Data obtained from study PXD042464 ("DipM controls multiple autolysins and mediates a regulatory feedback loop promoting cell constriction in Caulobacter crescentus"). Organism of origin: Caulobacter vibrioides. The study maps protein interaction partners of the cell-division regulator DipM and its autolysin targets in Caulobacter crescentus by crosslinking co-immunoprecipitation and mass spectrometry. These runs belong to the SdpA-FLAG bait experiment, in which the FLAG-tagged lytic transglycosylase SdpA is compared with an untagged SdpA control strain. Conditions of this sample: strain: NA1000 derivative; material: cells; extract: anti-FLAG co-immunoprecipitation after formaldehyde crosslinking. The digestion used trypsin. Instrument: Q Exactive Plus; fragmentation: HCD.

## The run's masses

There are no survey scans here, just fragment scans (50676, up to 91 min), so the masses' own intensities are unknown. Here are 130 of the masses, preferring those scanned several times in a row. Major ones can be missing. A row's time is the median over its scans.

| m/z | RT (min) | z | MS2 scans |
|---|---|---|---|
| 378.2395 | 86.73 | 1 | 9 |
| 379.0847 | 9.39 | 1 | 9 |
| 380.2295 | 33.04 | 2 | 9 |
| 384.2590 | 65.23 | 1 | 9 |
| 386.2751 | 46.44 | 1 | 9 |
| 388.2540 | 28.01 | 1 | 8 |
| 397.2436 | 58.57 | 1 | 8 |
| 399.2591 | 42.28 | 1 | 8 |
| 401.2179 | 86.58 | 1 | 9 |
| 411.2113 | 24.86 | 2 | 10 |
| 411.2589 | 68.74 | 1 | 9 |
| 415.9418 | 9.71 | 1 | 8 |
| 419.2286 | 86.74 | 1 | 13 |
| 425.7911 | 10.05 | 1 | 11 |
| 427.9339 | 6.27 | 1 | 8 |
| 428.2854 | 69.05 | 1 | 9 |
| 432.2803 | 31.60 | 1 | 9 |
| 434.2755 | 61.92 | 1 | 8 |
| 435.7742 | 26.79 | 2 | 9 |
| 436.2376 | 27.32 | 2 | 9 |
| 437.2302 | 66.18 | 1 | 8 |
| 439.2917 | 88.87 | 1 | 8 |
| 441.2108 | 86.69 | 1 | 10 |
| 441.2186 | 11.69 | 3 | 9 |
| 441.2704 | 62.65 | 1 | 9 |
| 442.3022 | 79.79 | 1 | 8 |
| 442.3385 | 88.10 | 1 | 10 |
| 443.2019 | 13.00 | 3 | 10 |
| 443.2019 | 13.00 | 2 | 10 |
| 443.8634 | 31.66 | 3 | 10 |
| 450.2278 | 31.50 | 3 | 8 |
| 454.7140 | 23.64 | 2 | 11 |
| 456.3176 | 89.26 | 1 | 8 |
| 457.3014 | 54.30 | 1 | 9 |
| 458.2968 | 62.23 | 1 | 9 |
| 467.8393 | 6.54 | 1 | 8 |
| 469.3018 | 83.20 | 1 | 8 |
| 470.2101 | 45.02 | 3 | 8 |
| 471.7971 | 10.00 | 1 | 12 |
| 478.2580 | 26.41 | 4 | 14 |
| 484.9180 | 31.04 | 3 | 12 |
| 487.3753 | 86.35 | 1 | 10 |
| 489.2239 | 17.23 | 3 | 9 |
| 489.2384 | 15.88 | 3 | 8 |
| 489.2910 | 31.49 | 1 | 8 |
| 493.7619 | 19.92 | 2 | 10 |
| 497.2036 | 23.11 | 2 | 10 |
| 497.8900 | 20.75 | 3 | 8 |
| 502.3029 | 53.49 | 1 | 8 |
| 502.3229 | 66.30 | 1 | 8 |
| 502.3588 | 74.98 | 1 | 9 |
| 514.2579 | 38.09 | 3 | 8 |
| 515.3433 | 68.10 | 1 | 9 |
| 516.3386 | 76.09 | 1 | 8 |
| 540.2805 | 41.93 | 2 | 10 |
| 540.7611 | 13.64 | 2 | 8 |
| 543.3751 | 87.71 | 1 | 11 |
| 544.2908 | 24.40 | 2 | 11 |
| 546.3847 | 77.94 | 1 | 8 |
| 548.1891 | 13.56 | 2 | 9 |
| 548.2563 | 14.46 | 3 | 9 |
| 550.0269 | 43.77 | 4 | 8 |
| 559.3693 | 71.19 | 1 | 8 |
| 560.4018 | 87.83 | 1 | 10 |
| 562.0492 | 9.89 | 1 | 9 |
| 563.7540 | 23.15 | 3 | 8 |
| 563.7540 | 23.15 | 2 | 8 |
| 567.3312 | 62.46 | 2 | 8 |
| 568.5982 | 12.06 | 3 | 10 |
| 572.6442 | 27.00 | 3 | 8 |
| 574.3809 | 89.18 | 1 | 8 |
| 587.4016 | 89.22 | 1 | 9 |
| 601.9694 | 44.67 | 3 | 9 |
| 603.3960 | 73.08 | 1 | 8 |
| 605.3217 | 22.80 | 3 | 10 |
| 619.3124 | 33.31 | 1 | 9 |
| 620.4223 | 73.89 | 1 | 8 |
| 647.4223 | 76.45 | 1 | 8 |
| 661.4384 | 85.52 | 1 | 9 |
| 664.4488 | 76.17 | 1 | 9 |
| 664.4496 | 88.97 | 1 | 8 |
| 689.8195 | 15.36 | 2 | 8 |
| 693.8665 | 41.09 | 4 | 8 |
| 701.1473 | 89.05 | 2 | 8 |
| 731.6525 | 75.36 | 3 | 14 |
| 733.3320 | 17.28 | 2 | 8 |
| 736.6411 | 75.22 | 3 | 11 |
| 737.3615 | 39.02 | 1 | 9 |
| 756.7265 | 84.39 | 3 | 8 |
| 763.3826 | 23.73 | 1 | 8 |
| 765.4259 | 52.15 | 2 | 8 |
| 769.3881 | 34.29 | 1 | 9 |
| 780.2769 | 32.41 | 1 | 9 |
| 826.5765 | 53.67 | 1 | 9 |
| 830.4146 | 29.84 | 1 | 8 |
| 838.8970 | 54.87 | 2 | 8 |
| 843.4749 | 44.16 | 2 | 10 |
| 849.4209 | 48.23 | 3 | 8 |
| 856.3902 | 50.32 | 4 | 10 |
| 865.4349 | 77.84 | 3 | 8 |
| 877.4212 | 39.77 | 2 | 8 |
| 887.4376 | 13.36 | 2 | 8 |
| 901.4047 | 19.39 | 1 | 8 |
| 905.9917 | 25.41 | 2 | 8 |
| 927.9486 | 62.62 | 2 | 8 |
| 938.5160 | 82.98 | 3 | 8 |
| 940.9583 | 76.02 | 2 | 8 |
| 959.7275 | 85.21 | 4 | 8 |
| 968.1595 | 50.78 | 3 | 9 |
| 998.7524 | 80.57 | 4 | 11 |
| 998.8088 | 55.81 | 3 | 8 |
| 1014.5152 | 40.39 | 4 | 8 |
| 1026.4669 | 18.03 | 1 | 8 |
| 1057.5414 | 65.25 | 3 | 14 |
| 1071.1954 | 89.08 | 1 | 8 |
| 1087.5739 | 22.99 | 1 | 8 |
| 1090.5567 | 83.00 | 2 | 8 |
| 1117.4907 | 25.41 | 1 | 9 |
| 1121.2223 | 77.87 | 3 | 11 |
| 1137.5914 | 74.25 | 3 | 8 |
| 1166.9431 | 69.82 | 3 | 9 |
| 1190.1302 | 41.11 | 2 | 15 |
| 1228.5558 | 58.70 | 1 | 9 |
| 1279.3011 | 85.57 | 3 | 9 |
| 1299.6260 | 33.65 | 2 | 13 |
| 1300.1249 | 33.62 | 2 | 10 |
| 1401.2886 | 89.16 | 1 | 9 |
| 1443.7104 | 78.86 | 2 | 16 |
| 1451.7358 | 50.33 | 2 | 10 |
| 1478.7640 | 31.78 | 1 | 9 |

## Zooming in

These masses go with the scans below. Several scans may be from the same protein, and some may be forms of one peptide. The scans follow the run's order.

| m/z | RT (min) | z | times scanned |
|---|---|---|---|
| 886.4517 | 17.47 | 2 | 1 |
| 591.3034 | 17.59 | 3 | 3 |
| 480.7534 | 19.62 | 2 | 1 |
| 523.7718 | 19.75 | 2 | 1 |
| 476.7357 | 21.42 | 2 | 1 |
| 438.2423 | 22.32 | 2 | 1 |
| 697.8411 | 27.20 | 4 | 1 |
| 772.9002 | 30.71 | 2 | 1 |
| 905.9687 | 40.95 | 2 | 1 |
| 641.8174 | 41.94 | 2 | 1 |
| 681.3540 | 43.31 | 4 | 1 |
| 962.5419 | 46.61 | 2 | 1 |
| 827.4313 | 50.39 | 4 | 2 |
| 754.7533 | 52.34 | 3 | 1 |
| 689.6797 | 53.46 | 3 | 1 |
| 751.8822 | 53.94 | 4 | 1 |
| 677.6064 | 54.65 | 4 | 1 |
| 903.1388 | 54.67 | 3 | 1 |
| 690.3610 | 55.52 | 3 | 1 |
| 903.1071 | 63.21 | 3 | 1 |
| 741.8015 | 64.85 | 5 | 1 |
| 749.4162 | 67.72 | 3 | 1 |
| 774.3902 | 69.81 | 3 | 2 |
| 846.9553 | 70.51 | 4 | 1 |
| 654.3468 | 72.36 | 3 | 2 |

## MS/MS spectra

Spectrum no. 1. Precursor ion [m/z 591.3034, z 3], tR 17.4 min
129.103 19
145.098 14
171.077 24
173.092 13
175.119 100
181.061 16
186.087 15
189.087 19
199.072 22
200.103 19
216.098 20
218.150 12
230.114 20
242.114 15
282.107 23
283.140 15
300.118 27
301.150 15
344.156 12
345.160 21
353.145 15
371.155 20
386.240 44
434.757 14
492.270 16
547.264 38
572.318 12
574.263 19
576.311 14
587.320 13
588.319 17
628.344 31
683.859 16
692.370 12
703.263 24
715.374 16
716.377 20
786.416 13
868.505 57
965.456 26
Peptide matches:
- ESTAQSTAQPAKWPAAK, 90%
Annotation: 218.150 (y2 +AK); 145.098 (y3^2+ +A); 386.240 (y4 +P); 572.318 (y5 +W); 868.505 (y8 +PAK); 434.757 (y8^2+); 628.344 (y12^2+); 692.370 (y13^2+ +Q); 129.103 (y1-H2O); 576.311 (y11-NH3^2+); 683.859 (y13-NH3^2+); 199.072 (b2-H2O); 300.118 (b3-H2O); 371.155 (b4-H2O); 189.087 (a2); 283.140 (int(TAQ-H2O)); 301.150 (int(TAQ))

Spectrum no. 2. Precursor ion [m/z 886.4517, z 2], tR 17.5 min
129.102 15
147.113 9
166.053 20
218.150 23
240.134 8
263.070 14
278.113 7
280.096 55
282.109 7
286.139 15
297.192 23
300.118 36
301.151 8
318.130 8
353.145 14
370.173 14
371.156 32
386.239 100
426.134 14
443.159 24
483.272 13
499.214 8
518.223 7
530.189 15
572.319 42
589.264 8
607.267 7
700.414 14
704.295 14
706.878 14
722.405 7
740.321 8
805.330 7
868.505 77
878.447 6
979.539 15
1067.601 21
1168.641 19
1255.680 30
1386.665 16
Same neutral mass as scan 1, in a different charge state and at about the same time. Recurring here: scan 1's y2, y4, y5 and y8.
Peptide matches:
- ESTAQSTAQPAKWPAAK, 99%
Annotation: 147.113 (y1 +K); 218.150 (y2 +A); 386.239 (y4 +PA); 572.319 (y5 +W); 700.414 (y6 +K); 868.505 (y8 +PA); 1067.601 (y10 +AQ); 1168.641 (y11 +T); 1255.680 (y12 +S); 318.130 (b3 +EST); 1386.665 (b13); 129.102 (y1-H2O); 979.539 (y9-NH3); 300.118 (b3-H2O); 371.156 (b4-H2O); 499.214 (b5-H2O); 240.134 (int(PAA)); 297.192 (int(PAK)); 301.151 (int(TAQ)); 483.272 (int(PAKW))

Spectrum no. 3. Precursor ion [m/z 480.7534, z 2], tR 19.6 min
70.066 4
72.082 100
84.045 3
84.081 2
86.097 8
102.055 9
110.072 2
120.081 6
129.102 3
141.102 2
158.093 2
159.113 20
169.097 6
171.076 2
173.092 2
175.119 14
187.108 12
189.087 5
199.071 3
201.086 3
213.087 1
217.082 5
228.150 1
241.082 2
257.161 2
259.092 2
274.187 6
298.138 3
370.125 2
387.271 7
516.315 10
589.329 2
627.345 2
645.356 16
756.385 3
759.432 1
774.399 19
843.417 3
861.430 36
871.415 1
Peptide matches:
- VSEEELVR, 99%
Annotation: 175.119 (y1 +R); 274.187 (y2 +V); 387.271 (y3 +L); 516.315 (y4 +E); 645.356 (y5 +E); 774.399 (y6 +E); 861.430 (y7 +S); 187.108 (b2 +VS); 158.093 (y1-NH3); 257.161 (y2-NH3); 627.345 (y5-H2O); 756.385 (y6-H2O); 843.417 (y7-H2O); 169.097 (b2-H2O); 298.138 (b3-H2O); 159.113 (a2); 189.087 (int(SE-CO)); 199.071 (int(SE-H2O)); 217.082 (int(SE)); 241.082 (int(EE-H2O)); 259.092 (int(EE)); 72.082 (imm. V); 84.045 (imm. E-H2O); 86.097 (imm. L/I); 102.055 (imm. E)

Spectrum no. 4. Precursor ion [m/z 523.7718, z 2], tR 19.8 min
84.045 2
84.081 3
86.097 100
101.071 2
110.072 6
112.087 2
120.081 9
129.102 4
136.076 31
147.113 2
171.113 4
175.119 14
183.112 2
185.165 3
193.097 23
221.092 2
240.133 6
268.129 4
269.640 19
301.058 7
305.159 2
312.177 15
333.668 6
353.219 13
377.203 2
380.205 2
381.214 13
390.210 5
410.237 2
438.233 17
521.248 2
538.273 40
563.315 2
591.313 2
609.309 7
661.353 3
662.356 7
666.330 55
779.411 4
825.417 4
Peptide matches:
- [Gln->pyro-Glu]-QGVIGAPEHR, 99%
Annotation: 175.119 (y1 +R); 312.177 (y2 +H); 538.273 (y4 +PE); 609.309 (y5 +A); 305.159 (y5^2+); 666.330 (y6 +G); 333.668 (y6^2+); 779.411 (y7 +I); 390.210 (y7^2+); 268.129 (b3 +[Gln->pyro-Glu]-QGV); 381.214 (b4 +I); 438.233 (b5 +G); 521.248 (y4-NH3); 84.045 (a1); 240.133 (a3); 353.219 (a4); 410.237 (a5); 171.113 (int(IG)); 86.097 (imm. L/I); 101.071 (imm. Q); 110.072 (imm. H); 112.087 (imm. R-NH3)

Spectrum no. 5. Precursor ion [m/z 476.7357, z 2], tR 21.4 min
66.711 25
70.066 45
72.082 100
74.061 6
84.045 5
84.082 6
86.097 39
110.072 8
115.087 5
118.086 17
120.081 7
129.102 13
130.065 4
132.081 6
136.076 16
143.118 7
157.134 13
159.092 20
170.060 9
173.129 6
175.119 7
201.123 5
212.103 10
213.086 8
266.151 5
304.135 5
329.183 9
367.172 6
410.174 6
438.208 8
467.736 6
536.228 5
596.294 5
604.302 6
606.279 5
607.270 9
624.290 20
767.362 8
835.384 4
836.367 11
Peptide matches: no reliable match

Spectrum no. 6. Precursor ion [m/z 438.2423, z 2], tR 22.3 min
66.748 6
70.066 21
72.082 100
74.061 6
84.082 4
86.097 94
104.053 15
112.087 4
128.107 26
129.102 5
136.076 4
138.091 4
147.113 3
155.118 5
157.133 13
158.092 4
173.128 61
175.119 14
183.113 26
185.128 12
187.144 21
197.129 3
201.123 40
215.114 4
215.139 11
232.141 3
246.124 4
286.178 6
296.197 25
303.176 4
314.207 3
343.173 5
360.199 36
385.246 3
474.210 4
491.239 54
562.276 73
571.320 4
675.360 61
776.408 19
Peptide matches:
- VTLAMGAGR, 99%
Annotation: 175.119 (y1 +R); 232.141 (y2 +G); 303.176 (y3 +A); 360.199 (y4 +G); 491.239 (y5 +M); 246.124 (y5^2+); 562.276 (y6 +A); 675.360 (y7 +L); 776.408 (y8 +T); 201.123 (b2 +VT); 314.207 (b3 +L); 385.246 (b4 +A); 158.092 (y1-NH3); 215.114 (y2-NH3); 343.173 (y4-NH3); 474.210 (y5-NH3); 183.113 (b2-H2O); 296.197 (b3-H2O); 173.128 (a2); 157.133 (int(LA-CO)); 185.128 (int(LA)); 187.144 (int(TL-CO)); 197.129 (int(TL-H2O)); 215.139 (int(TL)); 286.178 (int(TLA)); 72.082 (imm. V); 74.061 (imm. T); 86.097 (imm. L/I); 104.053 (imm. M); 112.087 (imm. R-NH3)

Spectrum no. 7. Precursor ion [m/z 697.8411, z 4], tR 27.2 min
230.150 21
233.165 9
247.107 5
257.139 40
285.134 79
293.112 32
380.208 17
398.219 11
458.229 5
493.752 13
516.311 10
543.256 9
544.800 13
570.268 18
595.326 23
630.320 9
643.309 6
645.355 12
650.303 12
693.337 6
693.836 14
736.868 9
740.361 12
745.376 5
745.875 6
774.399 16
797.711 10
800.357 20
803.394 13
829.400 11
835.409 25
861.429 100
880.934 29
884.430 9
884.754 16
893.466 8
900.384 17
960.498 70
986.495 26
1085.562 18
Compared with scan 3, the neutral mass is about 1827.84 Da heavier. The peaks in common include scan 3's y4, y5, y6 and y7.
Peptide matches:
- HFLGDGGTDKGVDQGDTKVSEEELVR, 99%
Annotation: 516.311 (y4); 645.355 (y5 +E); 774.399 (y6 +E); 861.429 (y7 +S); 960.498 (y8 +V); 544.800 (y9^2+ +K); 595.326 (y10^2+ +T); 745.376 (y13^2+ +QGD); 880.934 (y16^2+ +GVD); 630.320 (y17^3+ +K); 740.361 (y21^3+); 797.711 (y23^3+ +GD); 835.409 (y24^3+ +L); 884.430 (y25^3+ +F); 285.134 (b2 +HF); 398.219 (b3 +L); 570.268 (b5 +GD); 900.384 (b9); 543.256 (b11^2+ +KG); 650.303 (b13^2+ +VD); 800.357 (b16^2+ +QGD); 643.309 (b19^3+ +TKV); 736.868 (y13-NH3^2+); 380.208 (b3-H2O); 257.139 (a2); 693.337 (prec-H2O^4+); 230.150 (int(TK)); 745.875 (y13^2+ iso1)

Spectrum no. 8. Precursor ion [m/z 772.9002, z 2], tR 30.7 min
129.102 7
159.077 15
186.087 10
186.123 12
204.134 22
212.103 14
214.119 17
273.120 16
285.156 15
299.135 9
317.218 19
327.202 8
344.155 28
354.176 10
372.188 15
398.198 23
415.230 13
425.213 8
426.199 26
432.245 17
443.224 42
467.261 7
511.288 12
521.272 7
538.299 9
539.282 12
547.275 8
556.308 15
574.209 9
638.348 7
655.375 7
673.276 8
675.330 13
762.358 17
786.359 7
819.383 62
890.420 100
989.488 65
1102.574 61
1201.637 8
Peptide matches:
- ASANVLVAGSGADDIGK, 99%
Annotation: 204.134 (y2 +GK); 317.218 (y3 +I); 432.245 (y4 +D); 547.275 (y5 +D); 675.330 (y7 +GA); 762.358 (y8 +S); 819.383 (y9 +G); 890.420 (y10 +A); 989.488 (y11 +V); 1102.574 (y12 +L); 1201.637 (y13 +V); 159.077 (b2 +AS); 344.155 (b4 +AN); 443.224 (b5 +V); 556.308 (b6 +L); 655.375 (b7 +V); 129.102 (y1-H2O); 186.123 (y2-H2O); 212.103 (b3-H2O); 425.213 (b5-H2O); 426.199 (b5-NH3); 538.299 (b6-H2O); 539.282 (b6-NH3); 638.348 (b7-NH3); 415.230 (a5); 186.087 (int(AN)); 214.119 (int(NV)); 273.120 (int(SAN)); 285.156 (int(ANV)); 327.202 (int(NVL)); 372.188 (int(SANV))

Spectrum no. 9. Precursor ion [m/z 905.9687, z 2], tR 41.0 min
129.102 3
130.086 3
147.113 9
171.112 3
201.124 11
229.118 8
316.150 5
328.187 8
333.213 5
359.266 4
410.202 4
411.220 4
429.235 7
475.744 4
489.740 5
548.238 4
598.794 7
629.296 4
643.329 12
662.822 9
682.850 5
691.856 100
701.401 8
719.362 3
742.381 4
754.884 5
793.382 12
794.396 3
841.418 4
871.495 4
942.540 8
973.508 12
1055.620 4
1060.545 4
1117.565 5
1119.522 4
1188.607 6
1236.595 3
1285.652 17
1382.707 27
Peptide matches:
- LDVTPPAGSPTGQWASVK, 99%
Annotation: 147.113 (y1 +K); 333.213 (y3 +SV); 973.508 (y9); 1060.545 (y10 +S); 1117.565 (y11 +G); 1188.607 (y12 +A); 1285.652 (y13 +P); 643.329 (y13^2+); 1382.707 (y14 +P); 691.856 (y14^2+); 742.381 (y15^2+ +T); 229.118 (b2 +LD); 328.187 (b3 +V); 429.235 (b4 +T); 129.102 (y1-H2O); 130.086 (y1-NH3); 682.850 (y14-H2O^2+); 411.220 (b4-H2O); 201.124 (a2); 316.150 (int(DVT)); 410.202 (int(PPAGS))

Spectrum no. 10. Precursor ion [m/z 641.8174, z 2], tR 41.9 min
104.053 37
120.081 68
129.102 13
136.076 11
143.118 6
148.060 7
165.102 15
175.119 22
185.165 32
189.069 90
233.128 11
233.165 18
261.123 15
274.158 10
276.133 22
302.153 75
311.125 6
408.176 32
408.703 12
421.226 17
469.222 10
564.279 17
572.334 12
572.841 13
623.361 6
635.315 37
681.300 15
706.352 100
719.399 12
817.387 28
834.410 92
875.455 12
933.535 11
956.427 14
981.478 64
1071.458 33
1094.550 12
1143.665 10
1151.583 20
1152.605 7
Peptide matches:
- MGLFQAARPYE, 99%
Annotation: 148.060 (y1 +E); 311.125 (y2 +Y); 408.176 (y3 +P); 564.279 (y4 +R); 635.315 (y5 +A); 706.352 (y6 +A); 834.410 (y7 +Q); 981.478 (y8 +F); 1151.583 (y10 +GL); 189.069 (b2 +MG); 302.153 (b3 +L); 875.455 (b8); 817.387 (y7-NH3); 408.703 (y7-H2O^2+); 274.158 (a3); 233.128 (int(PY-CO)); 261.123 (int(PY)); 276.133 (int(FQ)); 104.053 (imm. M); 120.081 (imm. F); 136.076 (imm. Y)

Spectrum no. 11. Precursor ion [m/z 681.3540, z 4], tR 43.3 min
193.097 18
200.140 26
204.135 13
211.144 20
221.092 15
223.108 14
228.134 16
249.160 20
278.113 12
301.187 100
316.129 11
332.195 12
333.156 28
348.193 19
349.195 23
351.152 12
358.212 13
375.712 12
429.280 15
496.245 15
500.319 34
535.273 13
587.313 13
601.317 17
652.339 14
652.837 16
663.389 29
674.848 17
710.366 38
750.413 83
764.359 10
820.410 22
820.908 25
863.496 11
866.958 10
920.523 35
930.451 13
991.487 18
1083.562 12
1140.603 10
Peptide matches:
- LNKGDKGYDPLFAYGYGLSYAKPGK, 99%
Annotation: 204.135 (y2 +GK); 301.187 (y3 +P); 429.280 (y4 +K); 500.319 (y5 +A); 663.389 (y6 +Y); 332.195 (y6^2+); 750.413 (y7 +S); 375.712 (y7^2+); 863.496 (y8 +L); 920.523 (y9 +G); 1140.603 (y11 +GY); 652.339 (y12^2+ +Y); 228.134 (b2 +LN); 991.487 (b9); 496.245 (b9^2+); 601.317 (b11^2+ +PL); 674.848 (b12^2+ +F); 710.366 (b13^2+ +A); 820.410 (b15^2+ +YG); 930.451 (b17^2+ +YG); 348.193 (b7-H2O^2+); 200.140 (a2); 193.097 (int(GY-CO)); 211.144 (int(PL)); 221.092 (int(GY)); 278.113 (int(GYG)); 358.212 (int(PLF)); 652.837 (y12^2+ iso1); 820.908 (b15^2+ iso1)

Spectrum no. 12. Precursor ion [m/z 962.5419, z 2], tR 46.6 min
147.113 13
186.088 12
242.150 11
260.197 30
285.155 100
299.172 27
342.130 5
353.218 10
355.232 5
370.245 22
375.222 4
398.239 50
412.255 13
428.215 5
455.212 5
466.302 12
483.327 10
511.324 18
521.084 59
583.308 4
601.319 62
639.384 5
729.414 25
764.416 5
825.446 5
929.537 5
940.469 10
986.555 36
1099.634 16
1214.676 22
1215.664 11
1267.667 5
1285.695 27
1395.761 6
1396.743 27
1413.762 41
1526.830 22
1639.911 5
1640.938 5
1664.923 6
Peptide matches:
- VGQLIQADIGSIKPEDLK, 99%
Annotation: 147.113 (y1 +K); 260.197 (y2 +L); 375.222 (y3 +D); 601.319 (y5 +PE); 729.414 (y6 +K); 929.537 (y8 +SI); 986.555 (y9 +G); 1099.634 (y10 +I); 1214.676 (y11 +D); 1285.695 (y12 +A); 1413.762 (y13 +Q); 1526.830 (y14 +I); 1639.911 (y15 +L); 285.155 (b3 +VGQ); 398.239 (b4 +L); 511.324 (b5 +I); 639.384 (b6 +Q); 825.446 (b8 +AD); 583.308 (y5-H2O); 1395.761 (y13-H2O); 1396.743 (y13-NH3); 370.245 (a4); 483.327 (a5); 186.088 (int(GQ)); 242.150 (int(QL)); 299.172 (int(GQL)); 342.130 (int(PED)); 355.232 (int(QLI)); 412.255 (int(GQLI)); 428.215 (int(IQAD)); 455.212 (int(PEDL))

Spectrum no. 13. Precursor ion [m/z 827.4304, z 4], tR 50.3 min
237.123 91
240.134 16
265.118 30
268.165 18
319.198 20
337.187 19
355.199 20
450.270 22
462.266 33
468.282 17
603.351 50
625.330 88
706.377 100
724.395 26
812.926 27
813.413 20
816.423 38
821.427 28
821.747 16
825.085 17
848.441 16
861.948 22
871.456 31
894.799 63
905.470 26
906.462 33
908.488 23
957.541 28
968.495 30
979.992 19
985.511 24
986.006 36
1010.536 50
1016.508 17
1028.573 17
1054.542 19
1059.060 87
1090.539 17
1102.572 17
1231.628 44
Peptide matches:
- TYPLGSILGGGSSPPLNAPDRSPQKPWVDTAK, 90%
Annotation: 319.198 (y3 +TAK); 816.423 (y7); 812.926 (y14^2+); 848.441 (y15^2+ +A); 905.470 (y16^2+ +N); 1010.536 (y18^2+ +PL); 1059.060 (y19^2+ +P); 706.377 (y19^3+); 1102.572 (y20^2+ +S); 1231.628 (y24^2+); 821.427 (y24^3+); 265.118 (b2 +TY); 237.123 (a2); 268.165 (int(PLG)); 355.199 (int(PLGS)); 468.282 (int(PLGSI))

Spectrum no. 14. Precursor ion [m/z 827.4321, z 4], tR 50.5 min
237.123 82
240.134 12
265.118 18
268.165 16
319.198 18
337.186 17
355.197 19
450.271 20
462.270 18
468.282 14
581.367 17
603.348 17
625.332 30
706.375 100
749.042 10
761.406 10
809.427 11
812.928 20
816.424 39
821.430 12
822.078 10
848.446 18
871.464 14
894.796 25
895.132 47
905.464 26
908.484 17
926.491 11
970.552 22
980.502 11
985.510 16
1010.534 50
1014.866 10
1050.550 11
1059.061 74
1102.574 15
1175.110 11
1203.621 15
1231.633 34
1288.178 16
Same precursor as scan 13 and at about the same time. Shared peaks include that scan's y14^2+, y15^2+, y16^2+, y18^2+, y19^2+, y19^3+, y20^2+ and y24^2+.
Peptide matches:
- TYPLGSILGGGSSPPLNAPDRSPQKPWVDTAK, 90%
Annotation: 319.198 (y3 +TAK); 816.424 (y7); 812.928 (y14^2+); 848.446 (y15^2+ +A); 905.464 (y16^2+ +N); 1010.534 (y18^2+ +PL); 1059.061 (y19^2+ +P); 706.375 (y19^3+); 1102.574 (y20^2+ +S); 1231.633 (y24^2+); 1288.178 (y25^2+ +L); 1014.866 (y30^3+); 761.406 (y30^4+); 265.118 (b2 +TY); 1050.550 (y19-NH3^2+); 237.123 (a2); 268.165 (int(PLG)); 355.197 (int(PLGS)); 468.282 (int(PLGSI)); 581.367 (int(PLGSIL))

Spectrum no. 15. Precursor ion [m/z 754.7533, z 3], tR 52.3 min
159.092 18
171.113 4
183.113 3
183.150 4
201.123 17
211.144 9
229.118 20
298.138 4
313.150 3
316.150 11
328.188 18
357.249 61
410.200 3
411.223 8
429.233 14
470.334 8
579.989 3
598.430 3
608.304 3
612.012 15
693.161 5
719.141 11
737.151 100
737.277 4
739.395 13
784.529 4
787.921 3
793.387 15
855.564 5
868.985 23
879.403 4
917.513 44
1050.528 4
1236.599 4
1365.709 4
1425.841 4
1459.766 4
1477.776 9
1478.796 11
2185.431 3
Relative to scan 9, this peptide measures about 451.32 Da heavier. Shared peaks include scan 9's b2, b3 and b4. Moved by the same mass, divided by the ion's charge: that scan's y1 to 598.430 (y5 here), y3 to 784.529 (y7 here), y13^2+ to 868.985 (y17^2+ here), y14^2+ to 917.513 (y18^2+ here).
Peptide matches:
- LDVTPPAGSPTGQWASVKIPLK, 90%
Annotation: 357.249 (y3 +PLK); 470.334 (y4 +I); 598.430 (y5 +K); 784.529 (y7 +SV); 855.564 (y8 +A); 868.985 (y17^2+); 917.513 (y18^2+ +P); 229.118 (b2 +LD); 328.188 (b3 +V); 429.233 (b4 +T); 411.223 (b4-H2O); 201.123 (a2); 183.150 (int(IP-CO)); 211.144 (int(IP)); 298.138 (int(DVT-H2O)); 313.150 (int(PAGS)); 316.150 (int(DVT)); 159.092 (imm. W)

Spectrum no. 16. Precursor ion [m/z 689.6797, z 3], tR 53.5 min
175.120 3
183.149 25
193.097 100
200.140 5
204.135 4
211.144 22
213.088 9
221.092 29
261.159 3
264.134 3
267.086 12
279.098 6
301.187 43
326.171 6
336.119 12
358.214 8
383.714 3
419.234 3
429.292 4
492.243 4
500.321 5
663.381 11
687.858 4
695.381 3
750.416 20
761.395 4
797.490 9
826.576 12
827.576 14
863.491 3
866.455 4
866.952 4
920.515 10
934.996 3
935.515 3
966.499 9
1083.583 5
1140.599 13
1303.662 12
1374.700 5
Against scan 11, the neutral mass is about 655.37 Da lighter. Shared peaks include scan 11's y2, y3, y5, y6, y7, y8, y9 and y11. Moved by the same mass: that scan's b9 to 336.119 (b3 here).
Peptide matches:
- GYDPLFAYGYGLSYAKPGK, 99%
Annotation: 204.135 (y2 +GK); 301.187 (y3 +P); 500.321 (y5 +AK); 663.381 (y6 +Y); 750.416 (y7 +S); 863.491 (y8 +L); 920.515 (y9 +G); 1083.583 (y10 +Y); 1140.599 (y11 +G); 1303.662 (y12 +Y); 1374.700 (y13 +A); 687.858 (y13^2+); 761.395 (y14^2+ +F); 866.455 (y16^2+ +PL); 221.092 (b2 +GY); 336.119 (b3 +D); 193.097 (a2); 183.149 (int(PL-CO)); 200.140 (int(AK)); 211.144 (int(PL)); 213.088 (int(DP)); 261.159 (int(LF)); 279.098 (int(YD)); 326.171 (int(DPL)); 358.214 (int(PLF)); 866.952 (y16^2+ iso1)

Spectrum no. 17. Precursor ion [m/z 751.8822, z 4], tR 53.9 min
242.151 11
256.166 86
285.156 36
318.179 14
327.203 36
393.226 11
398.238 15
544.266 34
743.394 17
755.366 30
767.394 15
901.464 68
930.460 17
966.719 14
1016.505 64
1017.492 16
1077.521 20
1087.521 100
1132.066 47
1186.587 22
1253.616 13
Peptide matches:
- AALAAVMNPPKSEDLYFVADGTGGHVFAR, 90%
Annotation: 393.226 (y3 +FAR); 743.394 (y7); 901.464 (y9 +GT); 1016.505 (y10 +D); 1087.521 (y11 +A); 544.266 (y11^2+); 1186.587 (y12 +V); 1132.066 (y21^2+); 256.166 (b3 +AAL); 327.203 (b4 +A); 398.238 (b5 +A); 242.151 (int(AAV)); 318.179 (int(FVA))

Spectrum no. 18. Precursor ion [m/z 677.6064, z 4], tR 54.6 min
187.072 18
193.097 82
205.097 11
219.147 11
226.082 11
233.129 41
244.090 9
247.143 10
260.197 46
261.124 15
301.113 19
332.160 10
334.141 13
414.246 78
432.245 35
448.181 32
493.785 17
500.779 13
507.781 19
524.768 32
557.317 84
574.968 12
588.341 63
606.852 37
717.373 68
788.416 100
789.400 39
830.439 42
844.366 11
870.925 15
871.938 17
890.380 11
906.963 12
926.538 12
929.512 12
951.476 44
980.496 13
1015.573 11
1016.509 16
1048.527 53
Peptide matches:
- FDKKPDVAIVVFGENPYAEGVGDLK, 90%
Annotation: 260.197 (y2 +LK); 432.245 (y4 +GD); 588.341 (y6 +GV); 717.373 (y7 +E); 788.416 (y8 +A); 951.476 (y9 +Y); 1048.527 (y10 +P); 524.768 (y10^2+); 830.439 (b7); 507.781 (b9^2+ +AI); 557.317 (b10^2+ +V); 606.852 (b11^2+ +V); 980.496 (y19-NH3^2+); 187.072 (int(GE)); 205.097 (int(FG)); 219.147 (int(VF-CO)); 233.129 (int(PY-CO)); 247.143 (int(VF)); 261.124 (int(PY)); 301.113 (int(GEN)); 332.160 (int(PYA)); 334.141 (int(FGE)); 448.181 (int(FGEN))

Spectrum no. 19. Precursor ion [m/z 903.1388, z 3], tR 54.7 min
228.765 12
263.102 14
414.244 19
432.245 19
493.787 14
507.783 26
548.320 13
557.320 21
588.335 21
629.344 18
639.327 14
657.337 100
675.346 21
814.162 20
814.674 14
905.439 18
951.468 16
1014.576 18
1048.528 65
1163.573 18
Same neutral mass as scan 18, in a different charge state and at about the same time. The peaks in common include that scan's b9^2+, b10^2+, y4, y6, y9 and y10.
Peptide matches:
- FDKKPDVAIVVFGENPYAEGVGDLK, 90%
Annotation: 432.245 (y4); 588.335 (y6 +GV); 951.468 (y9 +YAE); 1048.528 (y10 +P); 263.102 (b2 +FD); 1014.576 (b9); 507.783 (b9^2+); 557.320 (b10^2+ +V); 548.320 (b10-H2O^2+)

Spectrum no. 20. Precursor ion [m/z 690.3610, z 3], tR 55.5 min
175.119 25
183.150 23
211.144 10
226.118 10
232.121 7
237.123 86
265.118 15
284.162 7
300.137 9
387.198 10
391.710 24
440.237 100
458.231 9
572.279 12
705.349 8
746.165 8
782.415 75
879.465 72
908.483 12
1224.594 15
Against scan 13, the neutral mass is about 1237.63 Da lighter. The peaks in common include that scan's b2. Moved by the same mass, divided by the ion's charge: that scan's y18^2+ to 391.710 (y7^2+ here), y19^2+ to 440.237 (y8^2+ here).
Peptide matches:
- TYPLGSILGGGSSPPLNAPDR, 90%
Annotation: 175.119 (y1 +R); 387.198 (y3 +PD); 458.231 (y4 +A); 572.279 (y5 +N); 782.415 (y7 +PL); 391.710 (y7^2+); 879.465 (y8 +P); 440.237 (y8^2+); 1224.594 (y13); 265.118 (b2 +TY); 237.123 (a2); 183.150 (int(PL-CO)); 211.144 (int(PL))

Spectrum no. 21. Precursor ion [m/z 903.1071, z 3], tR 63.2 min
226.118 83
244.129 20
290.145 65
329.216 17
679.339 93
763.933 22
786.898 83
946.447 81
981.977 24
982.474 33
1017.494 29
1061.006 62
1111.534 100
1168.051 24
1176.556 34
Peptide matches:
- ATALETSAAGFDWAFGPTLAAPRDDR, 90%
Annotation: 290.145 (y2 +DR); 786.898 (y14^2+); 946.447 (y17^2+ +GFD); 981.977 (y18^2+ +A); 1017.494 (y19^2+ +A); 1061.006 (y20^2+ +S); 1111.534 (y21^2+ +T); 244.129 (b3 +ATA); 226.118 (b3-H2O); 982.474 (y18^2+ iso1)

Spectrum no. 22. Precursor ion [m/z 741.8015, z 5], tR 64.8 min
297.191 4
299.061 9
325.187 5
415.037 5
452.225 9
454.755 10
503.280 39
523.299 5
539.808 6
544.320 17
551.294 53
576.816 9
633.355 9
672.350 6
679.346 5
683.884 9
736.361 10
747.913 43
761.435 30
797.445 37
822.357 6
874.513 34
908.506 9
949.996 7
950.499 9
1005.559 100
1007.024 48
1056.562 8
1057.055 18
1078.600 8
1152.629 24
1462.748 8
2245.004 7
Peptide matches:
- VGGTHVPLIFGIDAVHGNNNVVGATLFPHNIGLGAAR, 90%
Annotation: 544.320 (y6); 908.506 (y9 +HNI); 454.755 (y9^2+); 1005.559 (y10 +P); 503.280 (y10^2+); 1152.629 (y11 +F); 576.816 (y11^2+); 633.355 (y12^2+ +L); 683.884 (y13^2+ +T); 747.913 (y15^2+ +GA); 797.445 (y16^2+ +V); 452.225 (b5); 551.294 (b6 +V); 761.435 (b8 +PL); 874.513 (b9 +I); 1078.600 (b11 +FG); 539.808 (b11^2+); 949.996 (b19^2+); 1007.024 (b20^2+ +N); 1056.562 (b21^2+ +V); 523.299 (a6); 950.499 (b19^2+ iso1); 1057.055 (b21^2+ iso1)

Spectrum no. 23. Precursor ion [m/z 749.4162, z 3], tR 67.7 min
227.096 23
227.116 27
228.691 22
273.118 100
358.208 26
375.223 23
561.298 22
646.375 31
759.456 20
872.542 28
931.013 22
Peptide matches:
- ASNLPFSTKEEAVILASIVEK, 90%
Annotation: 375.223 (y3 +VEK); 646.375 (y6 +ASI); 759.456 (y7 +L); 872.542 (y8 +I); 931.013 (y17^2+); 273.118 (b3 +ASN); 561.298 (int(PFSTK))

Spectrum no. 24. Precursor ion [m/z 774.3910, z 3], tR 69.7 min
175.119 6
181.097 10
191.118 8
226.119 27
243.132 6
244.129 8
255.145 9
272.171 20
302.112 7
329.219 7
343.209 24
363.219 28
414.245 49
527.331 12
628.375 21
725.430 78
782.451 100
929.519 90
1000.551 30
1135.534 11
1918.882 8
Peptide matches:
- ATALETSAAGFDWAFGPTLAAPR, 99%
Annotation: 175.119 (y1 +R); 272.171 (y2 +P); 343.209 (y3 +A); 414.245 (y4 +A); 527.331 (y5 +L); 628.375 (y6 +T); 725.430 (y7 +P); 363.219 (y7^2+); 782.451 (y8 +G); 929.519 (y9 +F); 1000.551 (y10 +A); 244.129 (b3 +ATA); 1135.534 (b12); 255.145 (y2-NH3); 226.119 (b3-H2O); 243.132 (int(LE)); 302.112 (int(DW))

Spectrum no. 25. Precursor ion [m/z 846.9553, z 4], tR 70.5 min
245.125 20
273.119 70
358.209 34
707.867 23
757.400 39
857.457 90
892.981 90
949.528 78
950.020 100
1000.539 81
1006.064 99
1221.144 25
Peptide matches:
- ASNLPFSTKEEAVILASIVEKETGLAEERPR, 90%
Annotation: 757.400 (y6); 707.867 (y12^2+); 857.457 (y15^2+ +SIV); 892.981 (y16^2+ +A); 949.528 (y17^2+ +L); 1006.064 (y18^2+ +I); 1000.539 (y27^3+); 273.119 (b3 +ASN); 1221.144 (b23-NH3^2+); 245.125 (a3)

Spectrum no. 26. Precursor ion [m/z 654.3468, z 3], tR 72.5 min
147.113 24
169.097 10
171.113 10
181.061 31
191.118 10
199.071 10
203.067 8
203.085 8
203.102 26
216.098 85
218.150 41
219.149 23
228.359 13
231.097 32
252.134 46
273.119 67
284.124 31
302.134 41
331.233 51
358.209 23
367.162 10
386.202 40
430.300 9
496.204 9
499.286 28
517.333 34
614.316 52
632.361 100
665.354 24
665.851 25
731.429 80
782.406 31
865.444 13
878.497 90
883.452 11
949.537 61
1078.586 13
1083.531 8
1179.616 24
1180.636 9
Peptide matches:
- SQGLIDPATEAFVDSVLAK, 99%
Annotation: 147.113 (y1 +K); 218.150 (y2 +A); 331.233 (y3 +L); 430.300 (y4 +V); 517.333 (y5 +S); 632.361 (y6 +D); 731.429 (y7 +V); 878.497 (y8 +F); 949.537 (y9 +A); 1078.586 (y10 +E); 1179.616 (y11 +T); 216.098 (b2 +SQ); 273.119 (b3 +G); 386.202 (b4 +L); 499.286 (b5 +I); 614.316 (b6 +D); 782.406 (b8 +PA); 883.452 (b9 +T); 1083.531 (b11 +EA); 665.354 (y13-H2O^2+); 665.851 (y13-NH3^2+); 199.071 (b2-NH3); 865.444 (b9-H2O); 358.209 (a4); 169.097 (int(PA)); 171.113 (int(GL)); 203.067 (int(DS)); 203.102 (int(TE-CO)); 231.097 (int(TE)); 284.124 (int(DPA)); 302.134 (int(ATE))

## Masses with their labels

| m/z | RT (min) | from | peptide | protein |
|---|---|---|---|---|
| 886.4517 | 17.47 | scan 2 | ESTAQSTAQPAKWPAAK | Glucan 1,4-beta-glucosidase (A0A0H3C7X7) |
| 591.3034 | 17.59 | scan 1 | ESTAQSTAQPAKWPAAK | Glucan 1,4-beta-glucosidase (A0A0H3C7X7) |
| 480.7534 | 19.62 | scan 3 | VSEEELVR | Glucan 1,4-beta-glucosidase (A0A0H3C7X7) |
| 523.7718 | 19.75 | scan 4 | [Gln->pyro-Glu]-QGVIGAPEHR | Glucan 1,4-beta-glucosidase (A0A0H3C7X7) |
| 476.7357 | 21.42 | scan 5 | unknown | - |
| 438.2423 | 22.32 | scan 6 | VTLAMGAGR | Glucan 1,4-beta-glucosidase (A0A0H3C7X7) |
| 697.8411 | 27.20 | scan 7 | HFLGDGGTDKGVDQGDTKVSEEELVR | Glucan 1,4-beta-glucosidase (A0A0H3C7X7) |
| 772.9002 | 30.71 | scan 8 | ASANVLVAGSGADDIGK | Glucan 1,4-beta-glucosidase (A0A0H3C7X7) |
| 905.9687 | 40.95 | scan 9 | LDVTPPAGSPTGQWASVK | Glucan 1,4-beta-glucosidase (A0A0H3C7X7) |
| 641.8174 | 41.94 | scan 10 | MGLFQAARPYE | Glucan 1,4-beta-glucosidase (A0A0H3C7X7) |
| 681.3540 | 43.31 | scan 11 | LNKGDKGYDPLFAYGYGLSYAKPGK | Glucan 1,4-beta-glucosidase (A0A0H3C7X7) |
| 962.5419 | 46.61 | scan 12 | VGQLIQADIGSIKPEDLK | Glucan 1,4-beta-glucosidase (A0A0H3C7X7) |
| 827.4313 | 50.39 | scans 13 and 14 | TYPLGSILGGGSSPPLNAPDRSPQKPWVDTAK | Glucan 1,4-beta-glucosidase (A0A0H3C7X7) |
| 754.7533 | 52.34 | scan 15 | LDVTPPAGSPTGQWASVKIPLK | Glucan 1,4-beta-glucosidase (A0A0H3C7X7) |
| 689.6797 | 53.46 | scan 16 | GYDPLFAYGYGLSYAKPGK | Glucan 1,4-beta-glucosidase (A0A0H3C7X7) |
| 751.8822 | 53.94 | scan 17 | AALAAVMNPPKSEDLYFVADGTGGHVFAR | mltG |
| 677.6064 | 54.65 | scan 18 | FDKKPDVAIVVFGENPYAEGVGDLK | Glucan 1,4-beta-glucosidase (A0A0H3C7X7) |
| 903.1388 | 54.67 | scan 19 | FDKKPDVAIVVFGENPYAEGVGDLK | Glucan 1,4-beta-glucosidase (A0A0H3C7X7) |
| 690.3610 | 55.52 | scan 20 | TYPLGSILGGGSSPPLNAPDR | Glucan 1,4-beta-glucosidase (A0A0H3C7X7) |
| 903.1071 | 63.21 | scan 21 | ATALETSAAGFDWAFGPTLAAPRDDR | Glucan 1,4-beta-glucosidase (A0A0H3C7X7) |
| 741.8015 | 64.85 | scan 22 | VGGTHVPLIFGIDAVHGNNNVVGATLFPHNIGLGAAR | Glucan 1,4-beta-glucosidase (A0A0H3C7X7) |
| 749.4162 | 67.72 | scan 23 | ASNLPFSTKEEAVILASIVEK | mltG |
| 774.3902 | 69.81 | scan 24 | ATALETSAAGFDWAFGPTLAAPR | Glucan 1,4-beta-glucosidase (A0A0H3C7X7) |
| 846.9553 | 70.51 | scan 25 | ASNLPFSTKEEAVILASIVEKETGLAEERPR | mltG |
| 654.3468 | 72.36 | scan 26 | SQGLIDPATEAFVDSVLAK | Glucan 1,4-beta-glucosidase (A0A0H3C7X7) |

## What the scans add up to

- Scans 1, 2, 3, 4, 6, 7, 8, 9, 10, 11, 12, 13, 14, 15, 16, 18, 19, 20, 21, 22, 24 and 26: 19 peptides of Glucan 1,4-beta-glucosidase (CCNA_00839, A0A0H3C7X7). These scans cover residues 26-61, 68-117, 127-163, 174-199, 251-276, 396-406, 409-418, 442-458, 506-530, 624-648 and 749-779 of its 826 residues.
- Scans 17, 23 and 25: 3 peptides of Endolytic murein transglycosylase (mltG, A0A0H3C7B6). These scans cover residues 208-238 and 303-331 of its 366 residues.